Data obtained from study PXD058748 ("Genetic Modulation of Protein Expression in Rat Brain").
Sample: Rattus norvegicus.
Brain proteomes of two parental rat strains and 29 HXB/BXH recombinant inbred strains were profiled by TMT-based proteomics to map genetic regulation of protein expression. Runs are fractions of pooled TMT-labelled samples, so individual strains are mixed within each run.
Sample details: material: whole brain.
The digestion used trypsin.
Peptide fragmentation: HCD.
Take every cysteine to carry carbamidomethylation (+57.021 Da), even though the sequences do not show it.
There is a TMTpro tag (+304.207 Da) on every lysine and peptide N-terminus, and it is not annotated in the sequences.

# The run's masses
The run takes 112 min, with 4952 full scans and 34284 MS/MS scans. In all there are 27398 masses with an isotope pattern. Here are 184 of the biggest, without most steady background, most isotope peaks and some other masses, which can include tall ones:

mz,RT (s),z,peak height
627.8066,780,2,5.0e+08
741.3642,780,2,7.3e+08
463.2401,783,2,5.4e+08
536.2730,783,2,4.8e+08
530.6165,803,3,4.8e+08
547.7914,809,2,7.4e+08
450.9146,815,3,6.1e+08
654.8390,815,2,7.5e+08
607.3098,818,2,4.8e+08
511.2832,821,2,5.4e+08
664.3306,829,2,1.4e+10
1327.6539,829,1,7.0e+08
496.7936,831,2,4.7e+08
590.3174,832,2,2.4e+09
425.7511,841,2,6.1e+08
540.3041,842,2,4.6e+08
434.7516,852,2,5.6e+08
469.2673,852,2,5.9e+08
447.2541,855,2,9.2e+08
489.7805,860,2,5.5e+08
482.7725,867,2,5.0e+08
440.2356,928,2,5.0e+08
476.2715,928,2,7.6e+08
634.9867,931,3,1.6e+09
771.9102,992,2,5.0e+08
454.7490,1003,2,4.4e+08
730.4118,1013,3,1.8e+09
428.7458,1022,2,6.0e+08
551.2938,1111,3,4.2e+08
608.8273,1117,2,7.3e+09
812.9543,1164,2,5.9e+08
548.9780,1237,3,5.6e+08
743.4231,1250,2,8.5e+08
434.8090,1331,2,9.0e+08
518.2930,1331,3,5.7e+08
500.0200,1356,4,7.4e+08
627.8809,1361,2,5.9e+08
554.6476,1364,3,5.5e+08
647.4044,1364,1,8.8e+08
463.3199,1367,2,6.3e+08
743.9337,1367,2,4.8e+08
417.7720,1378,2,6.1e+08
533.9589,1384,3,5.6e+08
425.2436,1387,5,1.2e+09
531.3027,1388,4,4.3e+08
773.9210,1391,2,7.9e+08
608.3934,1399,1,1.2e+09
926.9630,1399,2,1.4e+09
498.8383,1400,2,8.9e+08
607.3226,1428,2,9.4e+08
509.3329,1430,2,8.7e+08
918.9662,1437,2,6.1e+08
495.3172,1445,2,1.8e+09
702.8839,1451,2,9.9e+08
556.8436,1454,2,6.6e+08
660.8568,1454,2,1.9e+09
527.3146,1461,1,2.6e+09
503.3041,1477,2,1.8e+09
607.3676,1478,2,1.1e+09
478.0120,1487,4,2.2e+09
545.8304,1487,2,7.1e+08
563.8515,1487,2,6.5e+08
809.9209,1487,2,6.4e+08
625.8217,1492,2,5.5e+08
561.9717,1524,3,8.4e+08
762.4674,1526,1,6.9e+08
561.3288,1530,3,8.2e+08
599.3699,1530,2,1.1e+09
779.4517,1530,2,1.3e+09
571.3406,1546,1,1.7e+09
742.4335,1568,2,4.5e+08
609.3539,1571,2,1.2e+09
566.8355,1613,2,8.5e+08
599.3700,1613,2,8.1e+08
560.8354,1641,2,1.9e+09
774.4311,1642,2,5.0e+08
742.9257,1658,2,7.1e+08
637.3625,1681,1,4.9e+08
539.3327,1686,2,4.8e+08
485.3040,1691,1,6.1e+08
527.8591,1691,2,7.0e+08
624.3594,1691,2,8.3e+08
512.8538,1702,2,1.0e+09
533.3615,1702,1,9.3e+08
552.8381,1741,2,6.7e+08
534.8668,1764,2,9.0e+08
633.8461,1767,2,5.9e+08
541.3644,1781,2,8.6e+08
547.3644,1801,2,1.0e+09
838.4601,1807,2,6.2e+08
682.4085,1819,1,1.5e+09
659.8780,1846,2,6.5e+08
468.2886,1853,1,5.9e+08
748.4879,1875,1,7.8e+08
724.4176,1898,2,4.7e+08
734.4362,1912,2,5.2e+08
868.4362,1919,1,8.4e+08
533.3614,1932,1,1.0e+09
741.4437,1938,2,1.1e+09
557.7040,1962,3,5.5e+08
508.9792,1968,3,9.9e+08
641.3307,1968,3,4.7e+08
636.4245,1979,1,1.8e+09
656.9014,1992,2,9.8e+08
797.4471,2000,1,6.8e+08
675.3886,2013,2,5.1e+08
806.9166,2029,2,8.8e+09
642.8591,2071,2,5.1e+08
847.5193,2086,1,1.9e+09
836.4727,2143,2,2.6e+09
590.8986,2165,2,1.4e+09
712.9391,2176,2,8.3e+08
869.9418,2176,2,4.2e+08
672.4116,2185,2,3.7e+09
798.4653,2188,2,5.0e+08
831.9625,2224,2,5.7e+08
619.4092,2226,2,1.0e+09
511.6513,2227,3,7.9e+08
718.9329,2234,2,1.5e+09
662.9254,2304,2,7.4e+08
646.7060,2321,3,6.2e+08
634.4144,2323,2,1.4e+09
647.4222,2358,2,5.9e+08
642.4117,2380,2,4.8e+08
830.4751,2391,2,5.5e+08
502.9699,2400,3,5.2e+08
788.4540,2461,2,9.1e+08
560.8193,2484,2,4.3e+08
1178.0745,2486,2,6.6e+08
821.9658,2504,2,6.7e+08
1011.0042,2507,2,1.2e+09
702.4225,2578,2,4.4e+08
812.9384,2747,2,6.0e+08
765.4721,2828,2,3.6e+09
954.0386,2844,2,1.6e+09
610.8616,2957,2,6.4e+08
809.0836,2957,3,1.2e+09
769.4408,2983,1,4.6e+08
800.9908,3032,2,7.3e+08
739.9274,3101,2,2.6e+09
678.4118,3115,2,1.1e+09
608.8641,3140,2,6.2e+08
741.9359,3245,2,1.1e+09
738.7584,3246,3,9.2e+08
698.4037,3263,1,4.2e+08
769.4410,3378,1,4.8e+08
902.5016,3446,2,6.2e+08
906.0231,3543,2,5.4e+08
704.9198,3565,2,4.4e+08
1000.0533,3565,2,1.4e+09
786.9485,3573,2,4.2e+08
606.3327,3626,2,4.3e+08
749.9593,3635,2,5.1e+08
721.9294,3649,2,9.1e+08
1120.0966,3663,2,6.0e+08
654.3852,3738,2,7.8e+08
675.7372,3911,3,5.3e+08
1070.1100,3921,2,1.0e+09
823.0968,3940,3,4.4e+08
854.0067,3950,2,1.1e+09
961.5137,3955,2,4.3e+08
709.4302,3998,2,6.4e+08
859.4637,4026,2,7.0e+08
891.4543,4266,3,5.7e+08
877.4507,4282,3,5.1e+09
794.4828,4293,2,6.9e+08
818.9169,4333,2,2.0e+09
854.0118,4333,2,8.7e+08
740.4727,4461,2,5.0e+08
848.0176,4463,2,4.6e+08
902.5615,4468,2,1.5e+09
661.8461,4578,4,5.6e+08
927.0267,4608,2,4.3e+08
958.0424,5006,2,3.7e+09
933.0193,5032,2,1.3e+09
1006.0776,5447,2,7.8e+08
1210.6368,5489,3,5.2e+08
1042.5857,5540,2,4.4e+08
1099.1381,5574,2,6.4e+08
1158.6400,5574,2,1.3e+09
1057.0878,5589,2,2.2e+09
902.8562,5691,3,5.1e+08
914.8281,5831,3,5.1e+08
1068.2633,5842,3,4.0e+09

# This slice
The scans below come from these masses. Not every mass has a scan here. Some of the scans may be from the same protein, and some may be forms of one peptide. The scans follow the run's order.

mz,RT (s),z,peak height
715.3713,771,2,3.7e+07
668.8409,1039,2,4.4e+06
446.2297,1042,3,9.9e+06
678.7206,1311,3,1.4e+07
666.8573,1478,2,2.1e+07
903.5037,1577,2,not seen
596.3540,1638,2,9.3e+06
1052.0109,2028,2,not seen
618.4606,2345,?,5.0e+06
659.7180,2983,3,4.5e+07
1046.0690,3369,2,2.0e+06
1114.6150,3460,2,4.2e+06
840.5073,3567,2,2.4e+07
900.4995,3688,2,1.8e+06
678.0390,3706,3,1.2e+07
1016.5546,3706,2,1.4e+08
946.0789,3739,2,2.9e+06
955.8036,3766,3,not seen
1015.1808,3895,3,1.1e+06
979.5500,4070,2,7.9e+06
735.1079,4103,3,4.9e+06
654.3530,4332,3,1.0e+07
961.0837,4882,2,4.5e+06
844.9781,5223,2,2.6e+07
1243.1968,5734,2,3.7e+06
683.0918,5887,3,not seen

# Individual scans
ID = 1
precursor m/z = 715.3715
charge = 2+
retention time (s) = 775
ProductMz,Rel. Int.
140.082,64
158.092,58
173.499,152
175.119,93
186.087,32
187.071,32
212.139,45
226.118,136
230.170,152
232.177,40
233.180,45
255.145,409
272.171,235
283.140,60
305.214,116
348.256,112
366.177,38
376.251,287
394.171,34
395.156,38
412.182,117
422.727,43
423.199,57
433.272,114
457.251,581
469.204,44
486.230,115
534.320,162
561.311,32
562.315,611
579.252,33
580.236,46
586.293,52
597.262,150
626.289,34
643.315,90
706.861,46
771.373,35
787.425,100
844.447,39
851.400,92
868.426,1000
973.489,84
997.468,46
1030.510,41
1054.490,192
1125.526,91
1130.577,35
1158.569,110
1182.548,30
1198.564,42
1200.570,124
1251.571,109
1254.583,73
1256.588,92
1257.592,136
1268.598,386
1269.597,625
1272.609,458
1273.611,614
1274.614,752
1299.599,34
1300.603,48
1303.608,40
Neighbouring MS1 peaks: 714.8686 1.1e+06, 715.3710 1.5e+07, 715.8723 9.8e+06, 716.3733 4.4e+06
Putative peptide: AGEPQGEGQPR - 99%
Assignments:
y1-17	158.092
y1	175.119
internal QG	186.087
internal GE	187.071
internal PQ	226.118
y2-17	255.145
y2	272.171
internal PQG	283.140
tag ion	305.214
a1	348.256
b1	376.251
internal GEPQ	412.182
b2	433.272
y4	457.251
internal PQGEG	469.204
a3	534.320
b3	562.315
y5	586.293
internal PQGEGQ	597.262
y6-17	626.289
y6	643.315
prec-17^2+	706.861
y7	771.373
b5	787.425
b6	844.447
y8-17	851.400
y8	868.426
b7	973.489
y9	997.468
b8	1030.510
y10	1054.490
a9	1130.577
b9	1158.569

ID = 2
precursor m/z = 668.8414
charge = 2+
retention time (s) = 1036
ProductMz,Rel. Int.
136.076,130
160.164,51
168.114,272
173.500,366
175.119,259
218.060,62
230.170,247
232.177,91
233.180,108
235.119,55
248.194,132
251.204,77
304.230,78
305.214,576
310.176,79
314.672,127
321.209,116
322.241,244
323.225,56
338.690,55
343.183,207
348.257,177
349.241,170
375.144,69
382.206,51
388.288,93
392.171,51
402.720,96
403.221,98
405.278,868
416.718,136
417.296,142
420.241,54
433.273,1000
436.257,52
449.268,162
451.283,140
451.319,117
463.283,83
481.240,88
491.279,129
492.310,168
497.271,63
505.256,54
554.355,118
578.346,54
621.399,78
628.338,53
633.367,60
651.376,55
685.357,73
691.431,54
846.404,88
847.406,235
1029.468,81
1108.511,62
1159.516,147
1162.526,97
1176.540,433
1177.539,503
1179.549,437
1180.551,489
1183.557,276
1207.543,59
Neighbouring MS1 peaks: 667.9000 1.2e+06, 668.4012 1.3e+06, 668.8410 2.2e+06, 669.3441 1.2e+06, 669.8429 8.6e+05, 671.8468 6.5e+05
Putative peptide: GEHGFIGCR - 90%
Assignments:
y1	175.119
tag ion	305.214
b4^2+	343.183
y3-17	375.144
y3	392.171
b5^2+	416.718
a2	463.283
b2	491.279
y4	505.256
b3	628.338
b4	685.357
y7	846.404

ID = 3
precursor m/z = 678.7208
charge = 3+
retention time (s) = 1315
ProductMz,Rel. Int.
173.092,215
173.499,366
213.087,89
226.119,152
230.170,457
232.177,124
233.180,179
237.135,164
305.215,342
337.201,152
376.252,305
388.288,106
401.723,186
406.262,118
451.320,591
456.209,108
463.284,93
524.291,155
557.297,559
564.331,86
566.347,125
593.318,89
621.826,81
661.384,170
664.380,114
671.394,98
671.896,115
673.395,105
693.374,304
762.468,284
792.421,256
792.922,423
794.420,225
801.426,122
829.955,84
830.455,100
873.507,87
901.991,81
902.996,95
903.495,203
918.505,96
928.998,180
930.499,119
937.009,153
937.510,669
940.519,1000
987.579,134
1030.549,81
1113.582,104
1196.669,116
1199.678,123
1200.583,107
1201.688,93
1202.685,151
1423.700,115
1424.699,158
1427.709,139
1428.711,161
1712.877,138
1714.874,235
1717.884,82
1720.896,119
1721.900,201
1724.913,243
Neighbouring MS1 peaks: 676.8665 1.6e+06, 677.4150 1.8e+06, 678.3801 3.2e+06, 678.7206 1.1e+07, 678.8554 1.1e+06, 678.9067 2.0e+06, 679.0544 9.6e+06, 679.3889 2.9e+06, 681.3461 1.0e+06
Putative peptide: ASTETPRPQPVDK - 99%
Assignments:
tag ion	305.215
b1	376.252
y1	451.320
b2	463.284
b7^2+	524.291
b3	564.331
y2	566.347
y9^2+	671.394
y9^2+ 13C	671.896
b4	693.374
y4	762.468
b12^2+	792.421
b12^2+ 13C	792.922
b5	794.420
y12^2+	829.955
y12^2+ 13C	830.455
y5-17	873.507
y6	987.579
b7-17	1030.549

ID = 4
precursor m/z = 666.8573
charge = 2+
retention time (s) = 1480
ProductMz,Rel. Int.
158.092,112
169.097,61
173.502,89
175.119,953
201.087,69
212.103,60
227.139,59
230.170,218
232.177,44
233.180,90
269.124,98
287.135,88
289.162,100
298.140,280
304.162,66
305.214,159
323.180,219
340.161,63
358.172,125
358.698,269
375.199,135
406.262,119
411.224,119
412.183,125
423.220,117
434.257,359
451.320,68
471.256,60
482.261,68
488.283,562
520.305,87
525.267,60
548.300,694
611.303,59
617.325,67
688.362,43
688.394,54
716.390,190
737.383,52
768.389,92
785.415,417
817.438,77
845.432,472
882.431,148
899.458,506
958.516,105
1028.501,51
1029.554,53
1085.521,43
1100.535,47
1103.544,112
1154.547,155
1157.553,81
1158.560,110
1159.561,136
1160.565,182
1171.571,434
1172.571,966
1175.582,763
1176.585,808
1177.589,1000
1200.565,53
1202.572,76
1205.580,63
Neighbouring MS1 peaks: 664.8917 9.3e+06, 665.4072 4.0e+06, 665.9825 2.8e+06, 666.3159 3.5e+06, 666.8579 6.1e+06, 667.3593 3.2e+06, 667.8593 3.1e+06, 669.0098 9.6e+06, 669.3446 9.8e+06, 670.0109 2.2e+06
Putative peptide: ENPAELAER - 99%
Assignments:
y1-17	158.092
internal PA	169.097
y1	175.119
internal AE	201.087
internal NP	212.103
y2-17	287.135
internal PAE	298.140
y2	304.162
tag ion	305.214
y3-17	358.172
y3	375.199
a1	406.262
internal PAEL	411.224
internal NPAE	412.183
b1	434.257
y4-17	471.256
internal PAELA	482.261
y4	488.283
a2	520.305
b2	548.300
internal PAELAE	611.303
y5	617.325
y6	688.362
a4	688.394
b4	716.390
y7-17	768.389
y7	785.415
a5	817.438
b5	845.432
y8-17	882.431
y8	899.458
b6	958.516
b7	1029.554

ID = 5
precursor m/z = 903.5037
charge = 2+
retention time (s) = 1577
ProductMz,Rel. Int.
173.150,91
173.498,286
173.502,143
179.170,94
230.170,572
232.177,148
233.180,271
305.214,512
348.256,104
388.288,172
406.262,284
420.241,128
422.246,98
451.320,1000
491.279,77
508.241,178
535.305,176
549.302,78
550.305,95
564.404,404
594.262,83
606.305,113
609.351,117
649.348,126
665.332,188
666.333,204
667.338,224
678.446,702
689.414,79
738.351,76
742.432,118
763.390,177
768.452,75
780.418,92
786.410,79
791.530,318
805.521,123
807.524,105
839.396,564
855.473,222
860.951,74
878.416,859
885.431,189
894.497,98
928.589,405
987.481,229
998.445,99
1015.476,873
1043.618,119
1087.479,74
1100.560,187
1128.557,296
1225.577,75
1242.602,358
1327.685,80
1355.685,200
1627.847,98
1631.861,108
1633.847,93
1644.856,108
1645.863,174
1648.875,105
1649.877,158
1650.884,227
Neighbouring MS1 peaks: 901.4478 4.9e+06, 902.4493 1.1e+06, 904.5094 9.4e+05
Putative peptide: TENNDHINLK - 99%
Assignments:
tag ion	305.214
b1	406.262
y1	451.320
b6^2+	508.241
b2	535.305
y2	564.404
b3	649.348
y3	678.446
b4	763.390
y4	791.530
b5	878.416
prec-18^2+	894.497
y5	928.589
a6	987.481
b6-17	998.445
b6	1015.476
y6	1043.618
a7	1100.560
b7	1128.557
b8-17	1225.577
b8	1242.602
a9	1327.685
b9	1355.685

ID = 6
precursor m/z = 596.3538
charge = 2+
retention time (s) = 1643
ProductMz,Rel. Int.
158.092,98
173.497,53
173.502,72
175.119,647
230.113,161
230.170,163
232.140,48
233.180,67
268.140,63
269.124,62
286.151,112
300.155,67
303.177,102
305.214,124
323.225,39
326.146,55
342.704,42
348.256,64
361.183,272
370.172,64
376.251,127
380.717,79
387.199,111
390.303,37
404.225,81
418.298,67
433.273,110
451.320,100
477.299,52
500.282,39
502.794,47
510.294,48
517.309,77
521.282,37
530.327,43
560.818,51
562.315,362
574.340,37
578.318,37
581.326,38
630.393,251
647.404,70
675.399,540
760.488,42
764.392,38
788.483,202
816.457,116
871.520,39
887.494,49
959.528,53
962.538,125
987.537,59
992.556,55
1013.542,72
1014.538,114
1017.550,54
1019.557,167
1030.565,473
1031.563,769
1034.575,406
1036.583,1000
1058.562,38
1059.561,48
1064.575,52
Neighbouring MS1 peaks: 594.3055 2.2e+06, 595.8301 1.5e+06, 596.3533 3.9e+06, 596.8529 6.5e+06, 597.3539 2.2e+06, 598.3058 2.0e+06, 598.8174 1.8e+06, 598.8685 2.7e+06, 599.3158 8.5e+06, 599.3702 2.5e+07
Putative peptide: QELLTQR - 99%
Assignments:
y1-17	158.092
y1	175.119
y2-17	286.151
y2	303.177
tag ion	305.214
y3-17	387.199
y3	404.225
b1	433.273
y4-17	500.282
y4	517.309
b2	562.315
y5	630.393
a3	647.404
b3	675.399
a4	760.488
b4	788.483
b5-18	871.520

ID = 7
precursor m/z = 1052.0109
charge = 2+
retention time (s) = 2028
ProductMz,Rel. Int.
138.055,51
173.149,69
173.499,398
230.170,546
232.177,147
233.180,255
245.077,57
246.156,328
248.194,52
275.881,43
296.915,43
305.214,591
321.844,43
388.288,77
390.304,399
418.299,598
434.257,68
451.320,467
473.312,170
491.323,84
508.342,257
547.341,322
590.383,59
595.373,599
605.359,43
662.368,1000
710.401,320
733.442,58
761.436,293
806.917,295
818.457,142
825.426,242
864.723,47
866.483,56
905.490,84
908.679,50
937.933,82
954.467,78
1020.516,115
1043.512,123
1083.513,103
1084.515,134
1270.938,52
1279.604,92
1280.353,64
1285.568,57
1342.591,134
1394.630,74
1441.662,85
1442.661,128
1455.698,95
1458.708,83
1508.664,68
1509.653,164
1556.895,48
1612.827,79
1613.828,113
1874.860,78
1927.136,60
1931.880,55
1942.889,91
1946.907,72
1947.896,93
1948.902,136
Putative peptide: IEDVGSDEEDDSGK - 99%
Assignments:
internal ED	245.077
tag ion	305.214
a1	390.304
b1	418.299
y1	451.320
y2	508.342
b2	547.341
y3	595.373
b3	662.368
y4	710.401
a4	733.442
b4	761.436
b5	818.457
y5	825.426
b6	905.490
y6	954.467
b7	1020.516
y7	1083.513
y7 13C	1084.515
y9	1285.568
y10	1342.591
y11	1441.662
y11 13C	1442.661
b11	1508.664

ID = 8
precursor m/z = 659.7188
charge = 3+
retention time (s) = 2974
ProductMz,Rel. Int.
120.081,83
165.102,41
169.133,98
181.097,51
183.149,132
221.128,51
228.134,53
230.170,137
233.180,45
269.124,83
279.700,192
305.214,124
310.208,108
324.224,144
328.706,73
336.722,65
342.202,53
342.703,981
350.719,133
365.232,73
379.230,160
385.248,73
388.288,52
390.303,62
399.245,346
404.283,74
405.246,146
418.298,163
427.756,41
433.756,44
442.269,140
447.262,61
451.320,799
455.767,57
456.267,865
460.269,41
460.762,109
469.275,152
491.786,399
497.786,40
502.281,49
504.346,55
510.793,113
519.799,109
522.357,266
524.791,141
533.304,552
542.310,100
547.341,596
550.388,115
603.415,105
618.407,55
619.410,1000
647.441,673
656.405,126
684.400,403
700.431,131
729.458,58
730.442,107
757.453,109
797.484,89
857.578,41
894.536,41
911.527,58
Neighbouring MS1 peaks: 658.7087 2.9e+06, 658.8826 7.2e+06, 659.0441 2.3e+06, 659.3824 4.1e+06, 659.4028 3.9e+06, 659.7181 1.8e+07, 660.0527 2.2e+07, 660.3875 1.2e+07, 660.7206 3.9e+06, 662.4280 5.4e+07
Putative peptide: IEHLNATFQPAK - 99%
Assignments:
F immonium	120.081
internal LN	228.134
tag ion	305.214
y3^2+	310.208
b3^2+	342.703
a1	390.303
b4^2+	399.245
b1	418.298
b5-18^2+	447.262
y1	451.320
b5^2+	456.267
b6^2+	491.786
y2-18	504.346
y2	522.357
b7-18^2+	533.304
b7^2+	542.310
b2	547.341
y3	619.410
a3	656.405
b3	684.400
y4-18	729.458
y4-17	730.442
b4	797.484
y5	894.536
b5	911.527

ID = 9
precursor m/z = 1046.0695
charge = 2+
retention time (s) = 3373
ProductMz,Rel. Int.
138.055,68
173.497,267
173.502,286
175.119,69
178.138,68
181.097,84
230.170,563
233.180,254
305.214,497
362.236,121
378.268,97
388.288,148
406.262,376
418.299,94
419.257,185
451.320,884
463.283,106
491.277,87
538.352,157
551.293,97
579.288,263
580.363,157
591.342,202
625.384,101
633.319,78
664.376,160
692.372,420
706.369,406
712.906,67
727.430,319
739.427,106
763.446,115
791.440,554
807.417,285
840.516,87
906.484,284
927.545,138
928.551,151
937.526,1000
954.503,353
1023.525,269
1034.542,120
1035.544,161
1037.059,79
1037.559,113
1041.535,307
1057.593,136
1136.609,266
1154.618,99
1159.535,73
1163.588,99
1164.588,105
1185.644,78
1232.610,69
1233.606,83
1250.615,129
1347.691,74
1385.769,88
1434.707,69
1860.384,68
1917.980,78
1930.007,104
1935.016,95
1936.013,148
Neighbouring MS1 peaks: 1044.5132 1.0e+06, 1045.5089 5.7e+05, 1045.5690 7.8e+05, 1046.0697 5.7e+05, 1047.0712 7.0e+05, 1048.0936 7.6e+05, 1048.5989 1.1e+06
Putative peptide: NCLVYSIPTNSSK - 99%
Assignments:
tag ion	305.214
b1	419.257
y1	451.320
y2	538.352
a2	551.293
b2	579.288
y3	625.384
a3	664.376
b3	692.372
y4	739.427
a4	763.446
b4	791.440
y6	937.526
b5	954.503
b6-18	1023.525
prec-18^2+	1037.059
prec-17^2+	1037.559
b6	1041.535
b7-18	1136.609
b7	1154.618

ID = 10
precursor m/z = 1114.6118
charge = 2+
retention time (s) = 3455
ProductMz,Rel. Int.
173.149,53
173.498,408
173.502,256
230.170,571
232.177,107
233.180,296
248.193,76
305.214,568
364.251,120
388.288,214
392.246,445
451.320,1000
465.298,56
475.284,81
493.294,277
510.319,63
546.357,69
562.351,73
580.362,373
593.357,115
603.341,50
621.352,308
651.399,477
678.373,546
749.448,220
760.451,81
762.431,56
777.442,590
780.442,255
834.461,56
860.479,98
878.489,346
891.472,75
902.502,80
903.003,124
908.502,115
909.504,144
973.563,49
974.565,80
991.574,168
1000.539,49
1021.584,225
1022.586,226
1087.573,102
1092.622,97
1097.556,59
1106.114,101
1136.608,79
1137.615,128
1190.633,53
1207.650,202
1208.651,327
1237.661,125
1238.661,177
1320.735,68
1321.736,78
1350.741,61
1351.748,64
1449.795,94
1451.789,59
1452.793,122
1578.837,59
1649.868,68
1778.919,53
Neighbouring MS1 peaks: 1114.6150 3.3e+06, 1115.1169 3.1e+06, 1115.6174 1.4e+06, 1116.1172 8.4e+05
Putative peptide: STQGVTLTDLQEAEK - 99%
Assignments:
tag ion	305.214
a1	364.251
b1	392.246
y1	451.320
a2	465.298
b2-18	475.284
b2	493.294
y2-18	562.351
y2	580.362
a3	593.357
b3-18	603.341
b3	621.352
y3	651.399
b4	678.373
a5	749.448
y4-18	762.431
b5	777.442
y4	780.442
b6-18	860.479
b6	878.489
y5-17	891.472
y5	908.502
b7-18	973.563
b7	991.574
y6	1021.584
y6 13C	1022.586
b8	1092.622
y7	1136.608
b9	1207.650
y8	1237.661
y8 13C	1238.661
b10	1320.735
b10 13C	1321.736
y9	1350.741
y9 13C	1351.748
y10	1451.789

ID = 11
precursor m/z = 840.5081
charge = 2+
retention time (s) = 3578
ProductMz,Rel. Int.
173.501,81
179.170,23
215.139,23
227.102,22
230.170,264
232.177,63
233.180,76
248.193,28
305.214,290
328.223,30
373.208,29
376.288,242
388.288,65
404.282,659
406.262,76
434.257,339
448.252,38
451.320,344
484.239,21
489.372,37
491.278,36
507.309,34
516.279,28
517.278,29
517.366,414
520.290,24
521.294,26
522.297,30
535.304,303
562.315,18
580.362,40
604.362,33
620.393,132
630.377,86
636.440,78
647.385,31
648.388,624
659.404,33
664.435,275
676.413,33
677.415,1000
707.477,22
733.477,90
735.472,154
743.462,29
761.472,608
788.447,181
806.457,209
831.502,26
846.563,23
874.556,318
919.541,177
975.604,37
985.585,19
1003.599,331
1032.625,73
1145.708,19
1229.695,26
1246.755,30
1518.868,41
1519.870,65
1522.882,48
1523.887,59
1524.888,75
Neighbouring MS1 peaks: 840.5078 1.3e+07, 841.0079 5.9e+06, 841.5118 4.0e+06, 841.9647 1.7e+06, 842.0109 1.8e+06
Putative peptide: ETLIIEPEK - 99%
Assignments:
internal TL	215.139
internal EP	227.102
tag ion	305.214
internal TLI	328.223
a1	406.262
b1	434.257
y1	451.320
a2	507.309
b2	535.304
y2	580.362
a3	620.393
b3-18	630.377
b3	648.388
y3-18	659.404
y3	677.415
a4	733.477
b4-18	743.462
b4	761.472
y4-18	788.447
y4	806.457
prec-18^2+	831.502
a5	846.563
b5	874.556
y5	919.541
a6	975.604
b6-18	985.585
b6	1003.599
y6	1032.625
y7	1145.708
b8	1229.695
y8	1246.755

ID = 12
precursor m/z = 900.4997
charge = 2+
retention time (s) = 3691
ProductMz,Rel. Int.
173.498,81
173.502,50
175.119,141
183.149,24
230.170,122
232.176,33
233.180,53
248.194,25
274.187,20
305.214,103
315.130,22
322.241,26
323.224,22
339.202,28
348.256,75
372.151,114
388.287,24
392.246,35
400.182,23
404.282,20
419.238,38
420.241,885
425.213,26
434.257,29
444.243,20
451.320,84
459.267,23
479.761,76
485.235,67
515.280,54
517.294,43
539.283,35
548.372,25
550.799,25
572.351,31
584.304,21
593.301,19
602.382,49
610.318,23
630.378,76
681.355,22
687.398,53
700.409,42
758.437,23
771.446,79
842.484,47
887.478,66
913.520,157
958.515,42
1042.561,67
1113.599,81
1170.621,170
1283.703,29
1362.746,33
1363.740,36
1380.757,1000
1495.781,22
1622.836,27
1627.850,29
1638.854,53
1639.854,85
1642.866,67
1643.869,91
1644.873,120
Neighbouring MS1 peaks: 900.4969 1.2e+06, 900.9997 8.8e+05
Putative peptide: DPLGAEAAAGALGQVR - 99%
Assignments:
y1	175.119
y2	274.187
tag ion	305.214
internal PLGA	339.202
a1	392.246
b1	420.241
y4	459.267
b2	517.294
internal PLGAEA	539.283
y5	572.351
a3	602.382
b3	630.378
b4	687.398
y7	700.409
b5	758.437
y8	771.446
y9	842.484
b6	887.478
y10	913.520
b7	958.515
y11	1042.561
y12	1113.599
y13	1170.621
y14	1283.703
y15-18	1362.746
y15-17	1363.740
y15	1380.757

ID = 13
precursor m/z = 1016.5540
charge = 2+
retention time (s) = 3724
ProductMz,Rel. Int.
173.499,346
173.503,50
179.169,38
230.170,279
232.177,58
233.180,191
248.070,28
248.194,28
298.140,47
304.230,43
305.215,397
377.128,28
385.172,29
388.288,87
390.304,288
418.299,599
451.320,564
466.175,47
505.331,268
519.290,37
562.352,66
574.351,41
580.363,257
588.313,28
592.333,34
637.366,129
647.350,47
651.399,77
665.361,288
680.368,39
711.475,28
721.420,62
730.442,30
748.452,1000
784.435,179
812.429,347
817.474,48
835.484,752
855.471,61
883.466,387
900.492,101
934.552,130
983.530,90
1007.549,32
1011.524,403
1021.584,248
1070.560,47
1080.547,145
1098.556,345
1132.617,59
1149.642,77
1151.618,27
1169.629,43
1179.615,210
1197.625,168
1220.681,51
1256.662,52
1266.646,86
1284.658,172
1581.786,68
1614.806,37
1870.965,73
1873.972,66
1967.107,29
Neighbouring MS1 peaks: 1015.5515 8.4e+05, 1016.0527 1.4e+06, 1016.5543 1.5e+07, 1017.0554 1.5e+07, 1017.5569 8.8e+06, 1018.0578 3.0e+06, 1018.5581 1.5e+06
Putative peptide: LSCFAQSVSPAEK - 99%
Assignments:
internal SC	248.070
internal PAE	298.140
tag ion	305.215
internal SPAE	385.172
a1	390.304
b1	418.299
y1	451.320
internal SCFA	466.175
b2	505.331
y2-18	562.352
y2	580.363
a3	637.366
b3-18	647.350
y3	651.399
b3	665.361
y4-18	730.442
y4	748.452
a4	784.435
b4	812.429
y5-18	817.474
y5	835.484
a5	855.471
b5	883.466
y6	934.552
a6	983.530
prec-18^2+	1007.549
b6	1011.524
y7	1021.584
a7	1070.560
b7-18	1080.547
b7	1098.556
y8-17	1132.617
y8	1149.642
a8	1169.629
b8-18	1179.615
b8	1197.625
y9	1220.681
a9	1256.662
b9-18	1266.646
b9	1284.658
b12	1581.786
y12	1614.806

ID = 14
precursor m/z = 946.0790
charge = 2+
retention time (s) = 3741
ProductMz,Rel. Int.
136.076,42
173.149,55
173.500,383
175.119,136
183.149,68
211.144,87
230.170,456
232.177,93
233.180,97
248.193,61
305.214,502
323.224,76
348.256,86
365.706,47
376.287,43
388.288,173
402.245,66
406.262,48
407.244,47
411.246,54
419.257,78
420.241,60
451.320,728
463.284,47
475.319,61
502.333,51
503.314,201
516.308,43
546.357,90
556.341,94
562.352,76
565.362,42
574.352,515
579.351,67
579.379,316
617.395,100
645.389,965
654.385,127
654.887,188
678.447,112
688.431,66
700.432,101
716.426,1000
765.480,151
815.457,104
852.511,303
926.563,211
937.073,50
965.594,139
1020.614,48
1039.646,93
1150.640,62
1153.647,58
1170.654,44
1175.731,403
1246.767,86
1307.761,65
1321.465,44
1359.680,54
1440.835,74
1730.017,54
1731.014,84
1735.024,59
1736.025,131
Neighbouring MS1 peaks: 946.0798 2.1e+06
Putative peptide: PTAAAPIISSVQK - 99%
Assignments:
internal PI-28	183.149
internal PI	211.144
tag ion	305.214
y1	451.320
a2	475.319
b2	503.314
a3	546.357
b3-18	556.341
y2-17	562.352
b3	574.352
y2	579.379
a4	617.395
b4	645.389
y3	678.447
a5	688.431
b5	716.426
y4	765.480
y5	852.511
b7	926.563
prec-18^2+	937.073
y6	965.594
b8	1039.646
y8	1175.731
y9	1246.767
b12	1440.835

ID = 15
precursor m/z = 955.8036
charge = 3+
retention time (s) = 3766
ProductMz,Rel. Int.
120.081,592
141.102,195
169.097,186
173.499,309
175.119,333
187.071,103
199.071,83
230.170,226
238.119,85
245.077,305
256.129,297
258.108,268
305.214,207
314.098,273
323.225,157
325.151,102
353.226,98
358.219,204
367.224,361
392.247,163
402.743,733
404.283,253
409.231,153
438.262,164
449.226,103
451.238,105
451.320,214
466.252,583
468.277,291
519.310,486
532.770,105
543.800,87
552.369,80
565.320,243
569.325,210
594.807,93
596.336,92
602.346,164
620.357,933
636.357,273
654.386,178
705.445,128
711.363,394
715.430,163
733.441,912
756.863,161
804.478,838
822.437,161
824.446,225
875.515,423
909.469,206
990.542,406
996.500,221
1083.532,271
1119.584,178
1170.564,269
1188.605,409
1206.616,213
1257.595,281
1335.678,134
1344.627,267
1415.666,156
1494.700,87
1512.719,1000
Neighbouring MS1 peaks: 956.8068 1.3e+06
Putative peptide: VDTIAADESFPASSSSSSWAVGPHR - 99%
Assignments:
F immonium	120.081
internal PA-28	141.102
internal PA	169.097
y1	175.119
internal AD	187.071
internal PAS-18	238.119
internal DE	245.077
internal PAS	256.129
internal AAD	258.108
tag ion	305.214
b1	404.283
y3	409.231
y4-17	449.226
y4	466.252
b2	519.310
y5	565.320
b3-18	602.346
b3	620.357
y6	636.357
a4	705.445
b4-18	715.430
b4	733.441
y15^2+	756.863
b5	804.478
y7	822.437
b6	875.515
y8	909.469
b7	990.542
y9	996.500
y10	1083.532
b8	1119.584
y11	1170.564
b9-18	1188.605
b9	1206.616
y12	1257.595
b10-18	1335.678
y13	1344.627
y14	1415.666
y15-18	1494.700
y15	1512.719

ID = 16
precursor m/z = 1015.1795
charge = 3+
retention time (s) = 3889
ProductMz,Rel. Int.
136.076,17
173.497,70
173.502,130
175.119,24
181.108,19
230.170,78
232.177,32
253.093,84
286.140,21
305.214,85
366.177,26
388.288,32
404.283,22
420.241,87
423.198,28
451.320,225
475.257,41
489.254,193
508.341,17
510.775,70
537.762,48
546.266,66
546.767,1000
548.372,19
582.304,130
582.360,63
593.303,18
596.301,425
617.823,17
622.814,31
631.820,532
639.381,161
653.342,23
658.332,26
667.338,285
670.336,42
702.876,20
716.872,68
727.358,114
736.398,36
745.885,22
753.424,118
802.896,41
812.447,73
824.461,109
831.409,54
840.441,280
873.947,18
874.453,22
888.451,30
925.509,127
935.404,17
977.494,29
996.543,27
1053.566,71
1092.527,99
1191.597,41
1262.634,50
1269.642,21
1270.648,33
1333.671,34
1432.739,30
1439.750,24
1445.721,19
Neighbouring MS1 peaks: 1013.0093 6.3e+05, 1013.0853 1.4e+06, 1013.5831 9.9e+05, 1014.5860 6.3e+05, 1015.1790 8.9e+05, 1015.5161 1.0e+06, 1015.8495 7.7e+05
Putative peptide: DYSGLHDVAAVGDGLSEGATANGMK - 99%
Assignments:
Y immonium	136.076
internal HD	253.093
internal DVA	286.140
tag ion	305.214
internal LHD	366.177
b1	420.241
internal GLHD	423.198
y1	451.320
b6^2+	489.254
b7-18^2+	537.762
b7^2+	546.767
y2	582.360
b8^2+	596.301
b9-18^2+	622.814
b9^2+	631.820
y3	639.381
b10-18^2+	658.332
b10^2+	667.338
b3	670.336
b11^2+	716.872
b4	727.358
y4-17	736.398
y4	753.424
b13^2+	802.896
a5	812.447
y5	824.461
b14^2+	831.409
b5	840.441
y6	925.509
b6	977.494
y7	996.543
y8	1053.566
b7	1092.527
b8	1191.597
b9	1262.634
y10	1269.642
b10	1333.671
b11	1432.739
y12	1439.750

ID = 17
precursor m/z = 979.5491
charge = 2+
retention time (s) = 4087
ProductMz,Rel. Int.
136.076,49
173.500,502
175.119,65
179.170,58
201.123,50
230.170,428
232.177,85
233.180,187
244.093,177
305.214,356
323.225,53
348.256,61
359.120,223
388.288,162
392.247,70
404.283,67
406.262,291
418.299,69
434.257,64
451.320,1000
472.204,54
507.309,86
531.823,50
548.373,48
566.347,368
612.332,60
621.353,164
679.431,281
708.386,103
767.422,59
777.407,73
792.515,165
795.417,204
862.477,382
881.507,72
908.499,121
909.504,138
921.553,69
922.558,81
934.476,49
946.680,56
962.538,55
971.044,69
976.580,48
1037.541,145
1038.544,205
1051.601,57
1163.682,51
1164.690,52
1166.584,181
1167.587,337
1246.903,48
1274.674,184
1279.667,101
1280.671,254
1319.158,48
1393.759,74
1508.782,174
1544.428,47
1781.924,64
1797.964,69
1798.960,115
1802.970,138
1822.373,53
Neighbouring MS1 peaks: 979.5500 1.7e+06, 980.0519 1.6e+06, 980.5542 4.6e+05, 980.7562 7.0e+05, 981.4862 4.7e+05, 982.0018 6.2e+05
Putative peptide: TTNSSLEEIIDK - 99%
Assignments:
tag ion	305.214
b1	406.262
y1	451.320
b2	507.309
y2	566.347
b3	621.353
y3	679.431
b4	708.386
a5	767.422
b5-18	777.407
y4	792.515
b5	795.417
b6	908.499
b6 13C	909.504
y5	921.553
prec-17^2+	971.044
b7	1037.541
y7	1163.682
y7 13C	1164.690
b8	1166.584
b9	1279.667

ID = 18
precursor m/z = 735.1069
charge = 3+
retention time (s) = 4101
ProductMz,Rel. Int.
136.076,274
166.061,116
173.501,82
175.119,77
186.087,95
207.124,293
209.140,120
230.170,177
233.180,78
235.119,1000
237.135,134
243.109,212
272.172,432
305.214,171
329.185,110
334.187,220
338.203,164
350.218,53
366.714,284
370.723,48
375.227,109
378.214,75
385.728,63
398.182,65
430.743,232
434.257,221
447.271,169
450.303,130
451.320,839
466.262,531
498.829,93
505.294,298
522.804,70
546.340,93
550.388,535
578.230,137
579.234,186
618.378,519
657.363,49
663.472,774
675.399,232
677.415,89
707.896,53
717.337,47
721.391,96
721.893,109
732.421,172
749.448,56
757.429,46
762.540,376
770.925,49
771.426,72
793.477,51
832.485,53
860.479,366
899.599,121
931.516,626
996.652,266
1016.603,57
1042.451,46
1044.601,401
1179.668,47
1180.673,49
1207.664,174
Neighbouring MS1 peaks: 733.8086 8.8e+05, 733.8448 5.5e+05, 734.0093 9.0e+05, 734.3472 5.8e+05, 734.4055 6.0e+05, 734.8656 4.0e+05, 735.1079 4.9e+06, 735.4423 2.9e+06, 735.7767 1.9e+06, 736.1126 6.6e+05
Putative peptide: EALGGQALYPHVLVK - 99%
Assignments:
Y immonium	136.076
internal GQ	186.087
internal PH-28	207.124
internal HV-28	209.140
internal PH	235.119
internal HV	237.135
internal GGQ	243.109
tag ion	305.214
internal PHV	334.187
internal HVL	350.218
internal YPH	398.182
b1	434.257
internal PHVL	447.271
y5^2+	450.303
y1	451.320
y6^2+	498.829
b2	505.294
internal PHVLV	546.340
y2	550.388
b3	618.378
y3	663.472
b4	675.399
b11^2+	721.391
b11^2+ 13C	721.893
b5	732.421
y4	762.540
b12^2+	770.925
b12^2+ 13C	771.426
y12^2+	793.477
a6	832.485
b6	860.479
y5	899.599
b7	931.516
y6	996.652
a8	1016.603
b8	1044.601
a9	1179.668
a9 13C	1180.673
b9	1207.664

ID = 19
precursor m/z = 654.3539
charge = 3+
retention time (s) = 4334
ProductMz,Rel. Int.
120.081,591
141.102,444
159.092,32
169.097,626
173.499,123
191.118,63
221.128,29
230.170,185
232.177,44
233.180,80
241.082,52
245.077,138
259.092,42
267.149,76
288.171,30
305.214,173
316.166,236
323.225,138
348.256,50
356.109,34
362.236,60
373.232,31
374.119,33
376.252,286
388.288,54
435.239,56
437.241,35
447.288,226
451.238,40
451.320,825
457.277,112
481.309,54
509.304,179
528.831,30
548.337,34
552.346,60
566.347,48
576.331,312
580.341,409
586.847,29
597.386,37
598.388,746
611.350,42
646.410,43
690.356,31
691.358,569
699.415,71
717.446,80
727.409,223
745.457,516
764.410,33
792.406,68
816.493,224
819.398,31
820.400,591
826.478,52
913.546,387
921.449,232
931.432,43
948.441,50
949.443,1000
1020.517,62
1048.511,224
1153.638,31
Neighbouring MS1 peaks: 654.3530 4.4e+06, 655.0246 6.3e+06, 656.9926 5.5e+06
Putative peptide: AAEDEEVPAFFK - 99%
Assignments:
F immonium	120.081
internal PA-28	141.102
internal PA	169.097
internal EE-18	241.082
internal ED	245.077
internal EE	259.092
tag ion	305.214
internal PAF	316.166
a1	348.256
internal EDE-18	356.109
y3^2+	373.232
internal EDE	374.119
b1	376.252
b2	447.288
y1	451.320
y5^2+	457.277
a3	548.337
b3	576.331
y2	598.388
b4	691.358
y3	745.457
a5	792.406
y4	816.493
b5	820.400
y5	913.546
a6	921.449
b6-18	931.432
b6	949.443
a7	1020.517
b7	1048.511

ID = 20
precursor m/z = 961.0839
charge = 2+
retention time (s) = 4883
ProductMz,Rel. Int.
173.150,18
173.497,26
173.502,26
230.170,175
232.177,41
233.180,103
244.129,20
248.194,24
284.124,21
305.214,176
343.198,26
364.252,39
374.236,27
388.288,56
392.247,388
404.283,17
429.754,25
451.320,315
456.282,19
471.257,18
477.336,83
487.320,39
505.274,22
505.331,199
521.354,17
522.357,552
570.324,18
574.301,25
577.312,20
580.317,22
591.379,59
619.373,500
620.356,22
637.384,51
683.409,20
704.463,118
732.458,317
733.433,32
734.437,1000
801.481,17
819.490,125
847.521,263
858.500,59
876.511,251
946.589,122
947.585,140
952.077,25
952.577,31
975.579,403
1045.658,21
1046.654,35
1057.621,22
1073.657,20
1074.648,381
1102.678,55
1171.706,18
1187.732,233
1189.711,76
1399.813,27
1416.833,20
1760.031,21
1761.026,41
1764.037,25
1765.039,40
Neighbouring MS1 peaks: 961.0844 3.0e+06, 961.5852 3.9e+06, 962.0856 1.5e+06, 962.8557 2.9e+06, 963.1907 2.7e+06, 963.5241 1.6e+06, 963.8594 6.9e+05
Putative peptide: SINISGVVLPDAK - 99%
Assignments:
internal SGV	244.129
internal PDA	284.124
tag ion	305.214
internal SGVV	343.198
a1	364.252
b1	392.247
y1	451.320
a2	477.336
b2-18	487.320
b2	505.331
y2	522.357
a3	591.379
b3	619.373
y3-17	620.356
y3	637.384
a4	704.463
b4	732.458
y4	734.437
b5-18	801.481
b5	819.490
y5	847.521
b6-18	858.500
b6	876.511
y6	946.589
a7	947.585
prec-18^2+	952.077
prec-17^2+	952.577
b7	975.579
y7	1045.658
a8	1046.654
b8-17	1057.621
b8	1074.648
y8	1102.678
y9-18	1171.706
b9	1187.732
y9	1189.711
b11	1399.813
y11	1416.833

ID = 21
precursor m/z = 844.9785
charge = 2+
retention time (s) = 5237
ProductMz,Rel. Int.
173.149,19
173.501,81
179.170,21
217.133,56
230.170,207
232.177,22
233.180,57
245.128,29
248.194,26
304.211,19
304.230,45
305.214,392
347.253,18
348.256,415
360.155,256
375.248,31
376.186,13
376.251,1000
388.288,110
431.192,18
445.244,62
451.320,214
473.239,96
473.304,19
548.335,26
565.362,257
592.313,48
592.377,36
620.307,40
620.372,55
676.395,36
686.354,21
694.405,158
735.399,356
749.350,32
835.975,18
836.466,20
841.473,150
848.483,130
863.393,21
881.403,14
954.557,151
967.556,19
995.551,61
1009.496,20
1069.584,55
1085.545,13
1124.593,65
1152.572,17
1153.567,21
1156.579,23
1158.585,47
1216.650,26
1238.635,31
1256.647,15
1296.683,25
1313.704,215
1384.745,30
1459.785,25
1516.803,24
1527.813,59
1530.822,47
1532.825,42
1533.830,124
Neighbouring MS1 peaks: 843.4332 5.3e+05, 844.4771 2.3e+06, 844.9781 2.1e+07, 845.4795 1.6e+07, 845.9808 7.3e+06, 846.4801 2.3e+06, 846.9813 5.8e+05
Putative peptide: APFDLFENK - 99%
Assignments:
internal PF-28	217.133
internal PF	245.128
tag ion	305.214
a1	348.256
internal PFD	360.155
internal FDL	376.186
b1	376.251
y1	451.320
internal PFDL	473.239
b2	473.304
y2-17	548.335
y2	565.362
a3	592.377
internal PFDLF	620.307
b3	620.372
y3-18	676.395
y3	694.405
b4	735.399
internal PFDLFE	749.350
prec-18^2+	835.975
prec-17^2+	836.466
y4	841.473
b5	848.483
y5	954.557
a6	967.556
b6	995.551
y6	1069.584
b7	1124.593
y7	1216.650
b8	1238.635
y8-17	1296.683
y8	1313.704

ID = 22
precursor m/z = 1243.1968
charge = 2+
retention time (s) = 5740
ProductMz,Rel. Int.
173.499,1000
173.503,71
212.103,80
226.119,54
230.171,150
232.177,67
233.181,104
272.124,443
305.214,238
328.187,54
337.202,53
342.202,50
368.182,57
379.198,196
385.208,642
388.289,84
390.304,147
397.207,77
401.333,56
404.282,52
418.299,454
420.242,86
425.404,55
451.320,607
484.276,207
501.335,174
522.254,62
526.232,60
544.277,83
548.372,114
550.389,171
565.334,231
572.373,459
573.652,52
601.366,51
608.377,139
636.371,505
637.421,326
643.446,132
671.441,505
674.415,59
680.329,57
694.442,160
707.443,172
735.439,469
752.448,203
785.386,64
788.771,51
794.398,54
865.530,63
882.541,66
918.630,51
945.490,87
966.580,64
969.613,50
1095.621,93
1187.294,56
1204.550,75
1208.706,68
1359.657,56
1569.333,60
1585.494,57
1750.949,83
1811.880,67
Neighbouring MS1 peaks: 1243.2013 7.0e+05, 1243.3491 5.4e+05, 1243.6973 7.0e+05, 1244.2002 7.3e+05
Putative peptide: LM[Oxidation]AVPNLSMLETIDSVK - 99%
Assignments:
tag ion	305.214
a1	390.304
b1	418.299
y1	451.320
b2-64	501.335
y2	550.389
b2	565.334
b3-64	572.373
a3	608.377
b3	636.371
y3	637.421
b4-64	671.441
a4	707.443
b4	735.439
y4	752.448
y5	865.530
b6-64	882.541
y6	966.580
y7	1095.621
y8	1208.706
y13	1750.949

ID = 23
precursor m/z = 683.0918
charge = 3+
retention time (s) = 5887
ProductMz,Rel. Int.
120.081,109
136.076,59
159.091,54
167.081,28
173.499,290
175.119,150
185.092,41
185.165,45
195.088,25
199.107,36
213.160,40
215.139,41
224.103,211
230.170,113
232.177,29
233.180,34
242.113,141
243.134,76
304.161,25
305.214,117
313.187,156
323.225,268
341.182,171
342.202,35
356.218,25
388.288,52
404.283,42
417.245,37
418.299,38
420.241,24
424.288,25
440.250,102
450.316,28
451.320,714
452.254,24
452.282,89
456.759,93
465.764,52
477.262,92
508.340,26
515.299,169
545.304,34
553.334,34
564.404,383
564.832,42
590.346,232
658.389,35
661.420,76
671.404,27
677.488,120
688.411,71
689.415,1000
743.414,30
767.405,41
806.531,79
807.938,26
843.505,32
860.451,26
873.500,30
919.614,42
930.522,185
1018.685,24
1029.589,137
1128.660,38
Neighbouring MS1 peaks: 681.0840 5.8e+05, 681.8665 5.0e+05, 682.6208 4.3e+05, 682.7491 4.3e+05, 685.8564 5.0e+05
Putative peptide: GDLVPSGVVLELLK - 99%
Assignments:
internal PS-18	167.081
internal PS	185.092
internal LV-28	185.165
internal LV	213.160
internal LE-28	215.139
internal PSG-18	224.103
internal PSG	242.113
internal LE	243.134
tag ion	305.214
internal VPSG	341.182
internal VLE	342.202
internal LEL	356.218
internal PSGVV	440.250
y1	451.320
b2	477.262
internal PSGVVL	553.334
y2	564.404
b3	590.346
a4	661.420
b4-18	671.404
y3	677.488
b4	689.415
y4	806.531
b6	873.500
y5	919.614
b7	930.522
y6	1018.685
b8	1029.589
b9	1128.660

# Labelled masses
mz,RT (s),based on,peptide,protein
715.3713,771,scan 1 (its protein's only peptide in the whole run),AGEPQGEGQPR,Prrt3 (rests on one peptide)
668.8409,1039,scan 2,GEHGFIGCR,Fscn1
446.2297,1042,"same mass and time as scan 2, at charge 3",GEHGFIGCR,Fscn1
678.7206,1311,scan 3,ASTETPRPQPVDK,Rnf214
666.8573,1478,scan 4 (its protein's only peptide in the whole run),ENPAELAER,Efr3b (rests on one peptide)
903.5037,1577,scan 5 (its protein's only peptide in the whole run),TENNDHINLK,Sumo2 (rests on one peptide)
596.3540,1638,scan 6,QELLTQR,Itsn1
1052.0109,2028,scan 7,IEDVGSDEEDDSGK,Hsp90ab1
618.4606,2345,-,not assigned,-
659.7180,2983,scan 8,IEHLNATFQPAK,Centaurin alpha (Q63629)
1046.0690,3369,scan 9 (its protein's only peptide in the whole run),NCLVYSIPTNSSK,Zw10 (rests on one peptide)
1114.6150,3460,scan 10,STQGVTLTDLQEAEK,Ppp1r12a
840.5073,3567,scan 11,ETLIIEPEK,Ppp1r12a
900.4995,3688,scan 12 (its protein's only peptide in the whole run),DPLGAEAAAGALGQVR,Dgcr8 (rests on one peptide)
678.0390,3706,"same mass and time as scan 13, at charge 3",LSCFAQSVSPAEK,Fscn1
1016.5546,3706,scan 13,LSCFAQSVSPAEK,Fscn1
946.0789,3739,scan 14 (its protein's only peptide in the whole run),PTAAAPIISSVQK,Fig4 (rests on one peptide)
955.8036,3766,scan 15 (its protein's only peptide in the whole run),VDTIAADESFPASSSSSSWAVGPHR,Ephb6 (rests on one peptide)
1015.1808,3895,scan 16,DYSGLHDVAAVGDGLSEGATANGMK,Slc22a23
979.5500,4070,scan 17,TTNSSLEEIIDK,Vps13c
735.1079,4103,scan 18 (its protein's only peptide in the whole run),EALGGQALYPHVLVK,Hnrnpul1 (rests on one peptide)
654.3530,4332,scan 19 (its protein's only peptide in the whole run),AAEDEEVPAFFK,Dpysl2 (rests on one peptide)
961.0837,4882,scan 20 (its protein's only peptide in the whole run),SINISGVVLPDAK,Lgals9 (rests on one peptide)
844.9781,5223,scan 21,APFDLFENK,Hsp90ab1
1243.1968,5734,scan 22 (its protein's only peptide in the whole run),LM[Oxidation]AVPNLSMLETIDSVK,Plpbp (rests on one peptide)
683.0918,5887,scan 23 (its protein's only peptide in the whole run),GDLVPSGVVLELLK,Ak5 (rests on one peptide)

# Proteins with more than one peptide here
- Scans 2 and 13: 2 peptides of Fascin (Fscn1, P85845). These scans cover residues 119-131 and 390-398 of its 493 residues.
- Scans 7 and 21: 2 peptides of Heat shock protein HSP 90-beta (Hsp90ab1, P34058). These scans cover residues 250-263 and 339-347 of its 724 residues.
- Scans 10 and 11: 2 peptides of Protein phosphatase 1 regulatory subunit 12A (Ppp1r12a, Q10728). These scans cover residues 321-329 and 696-710 of its 1032 residues.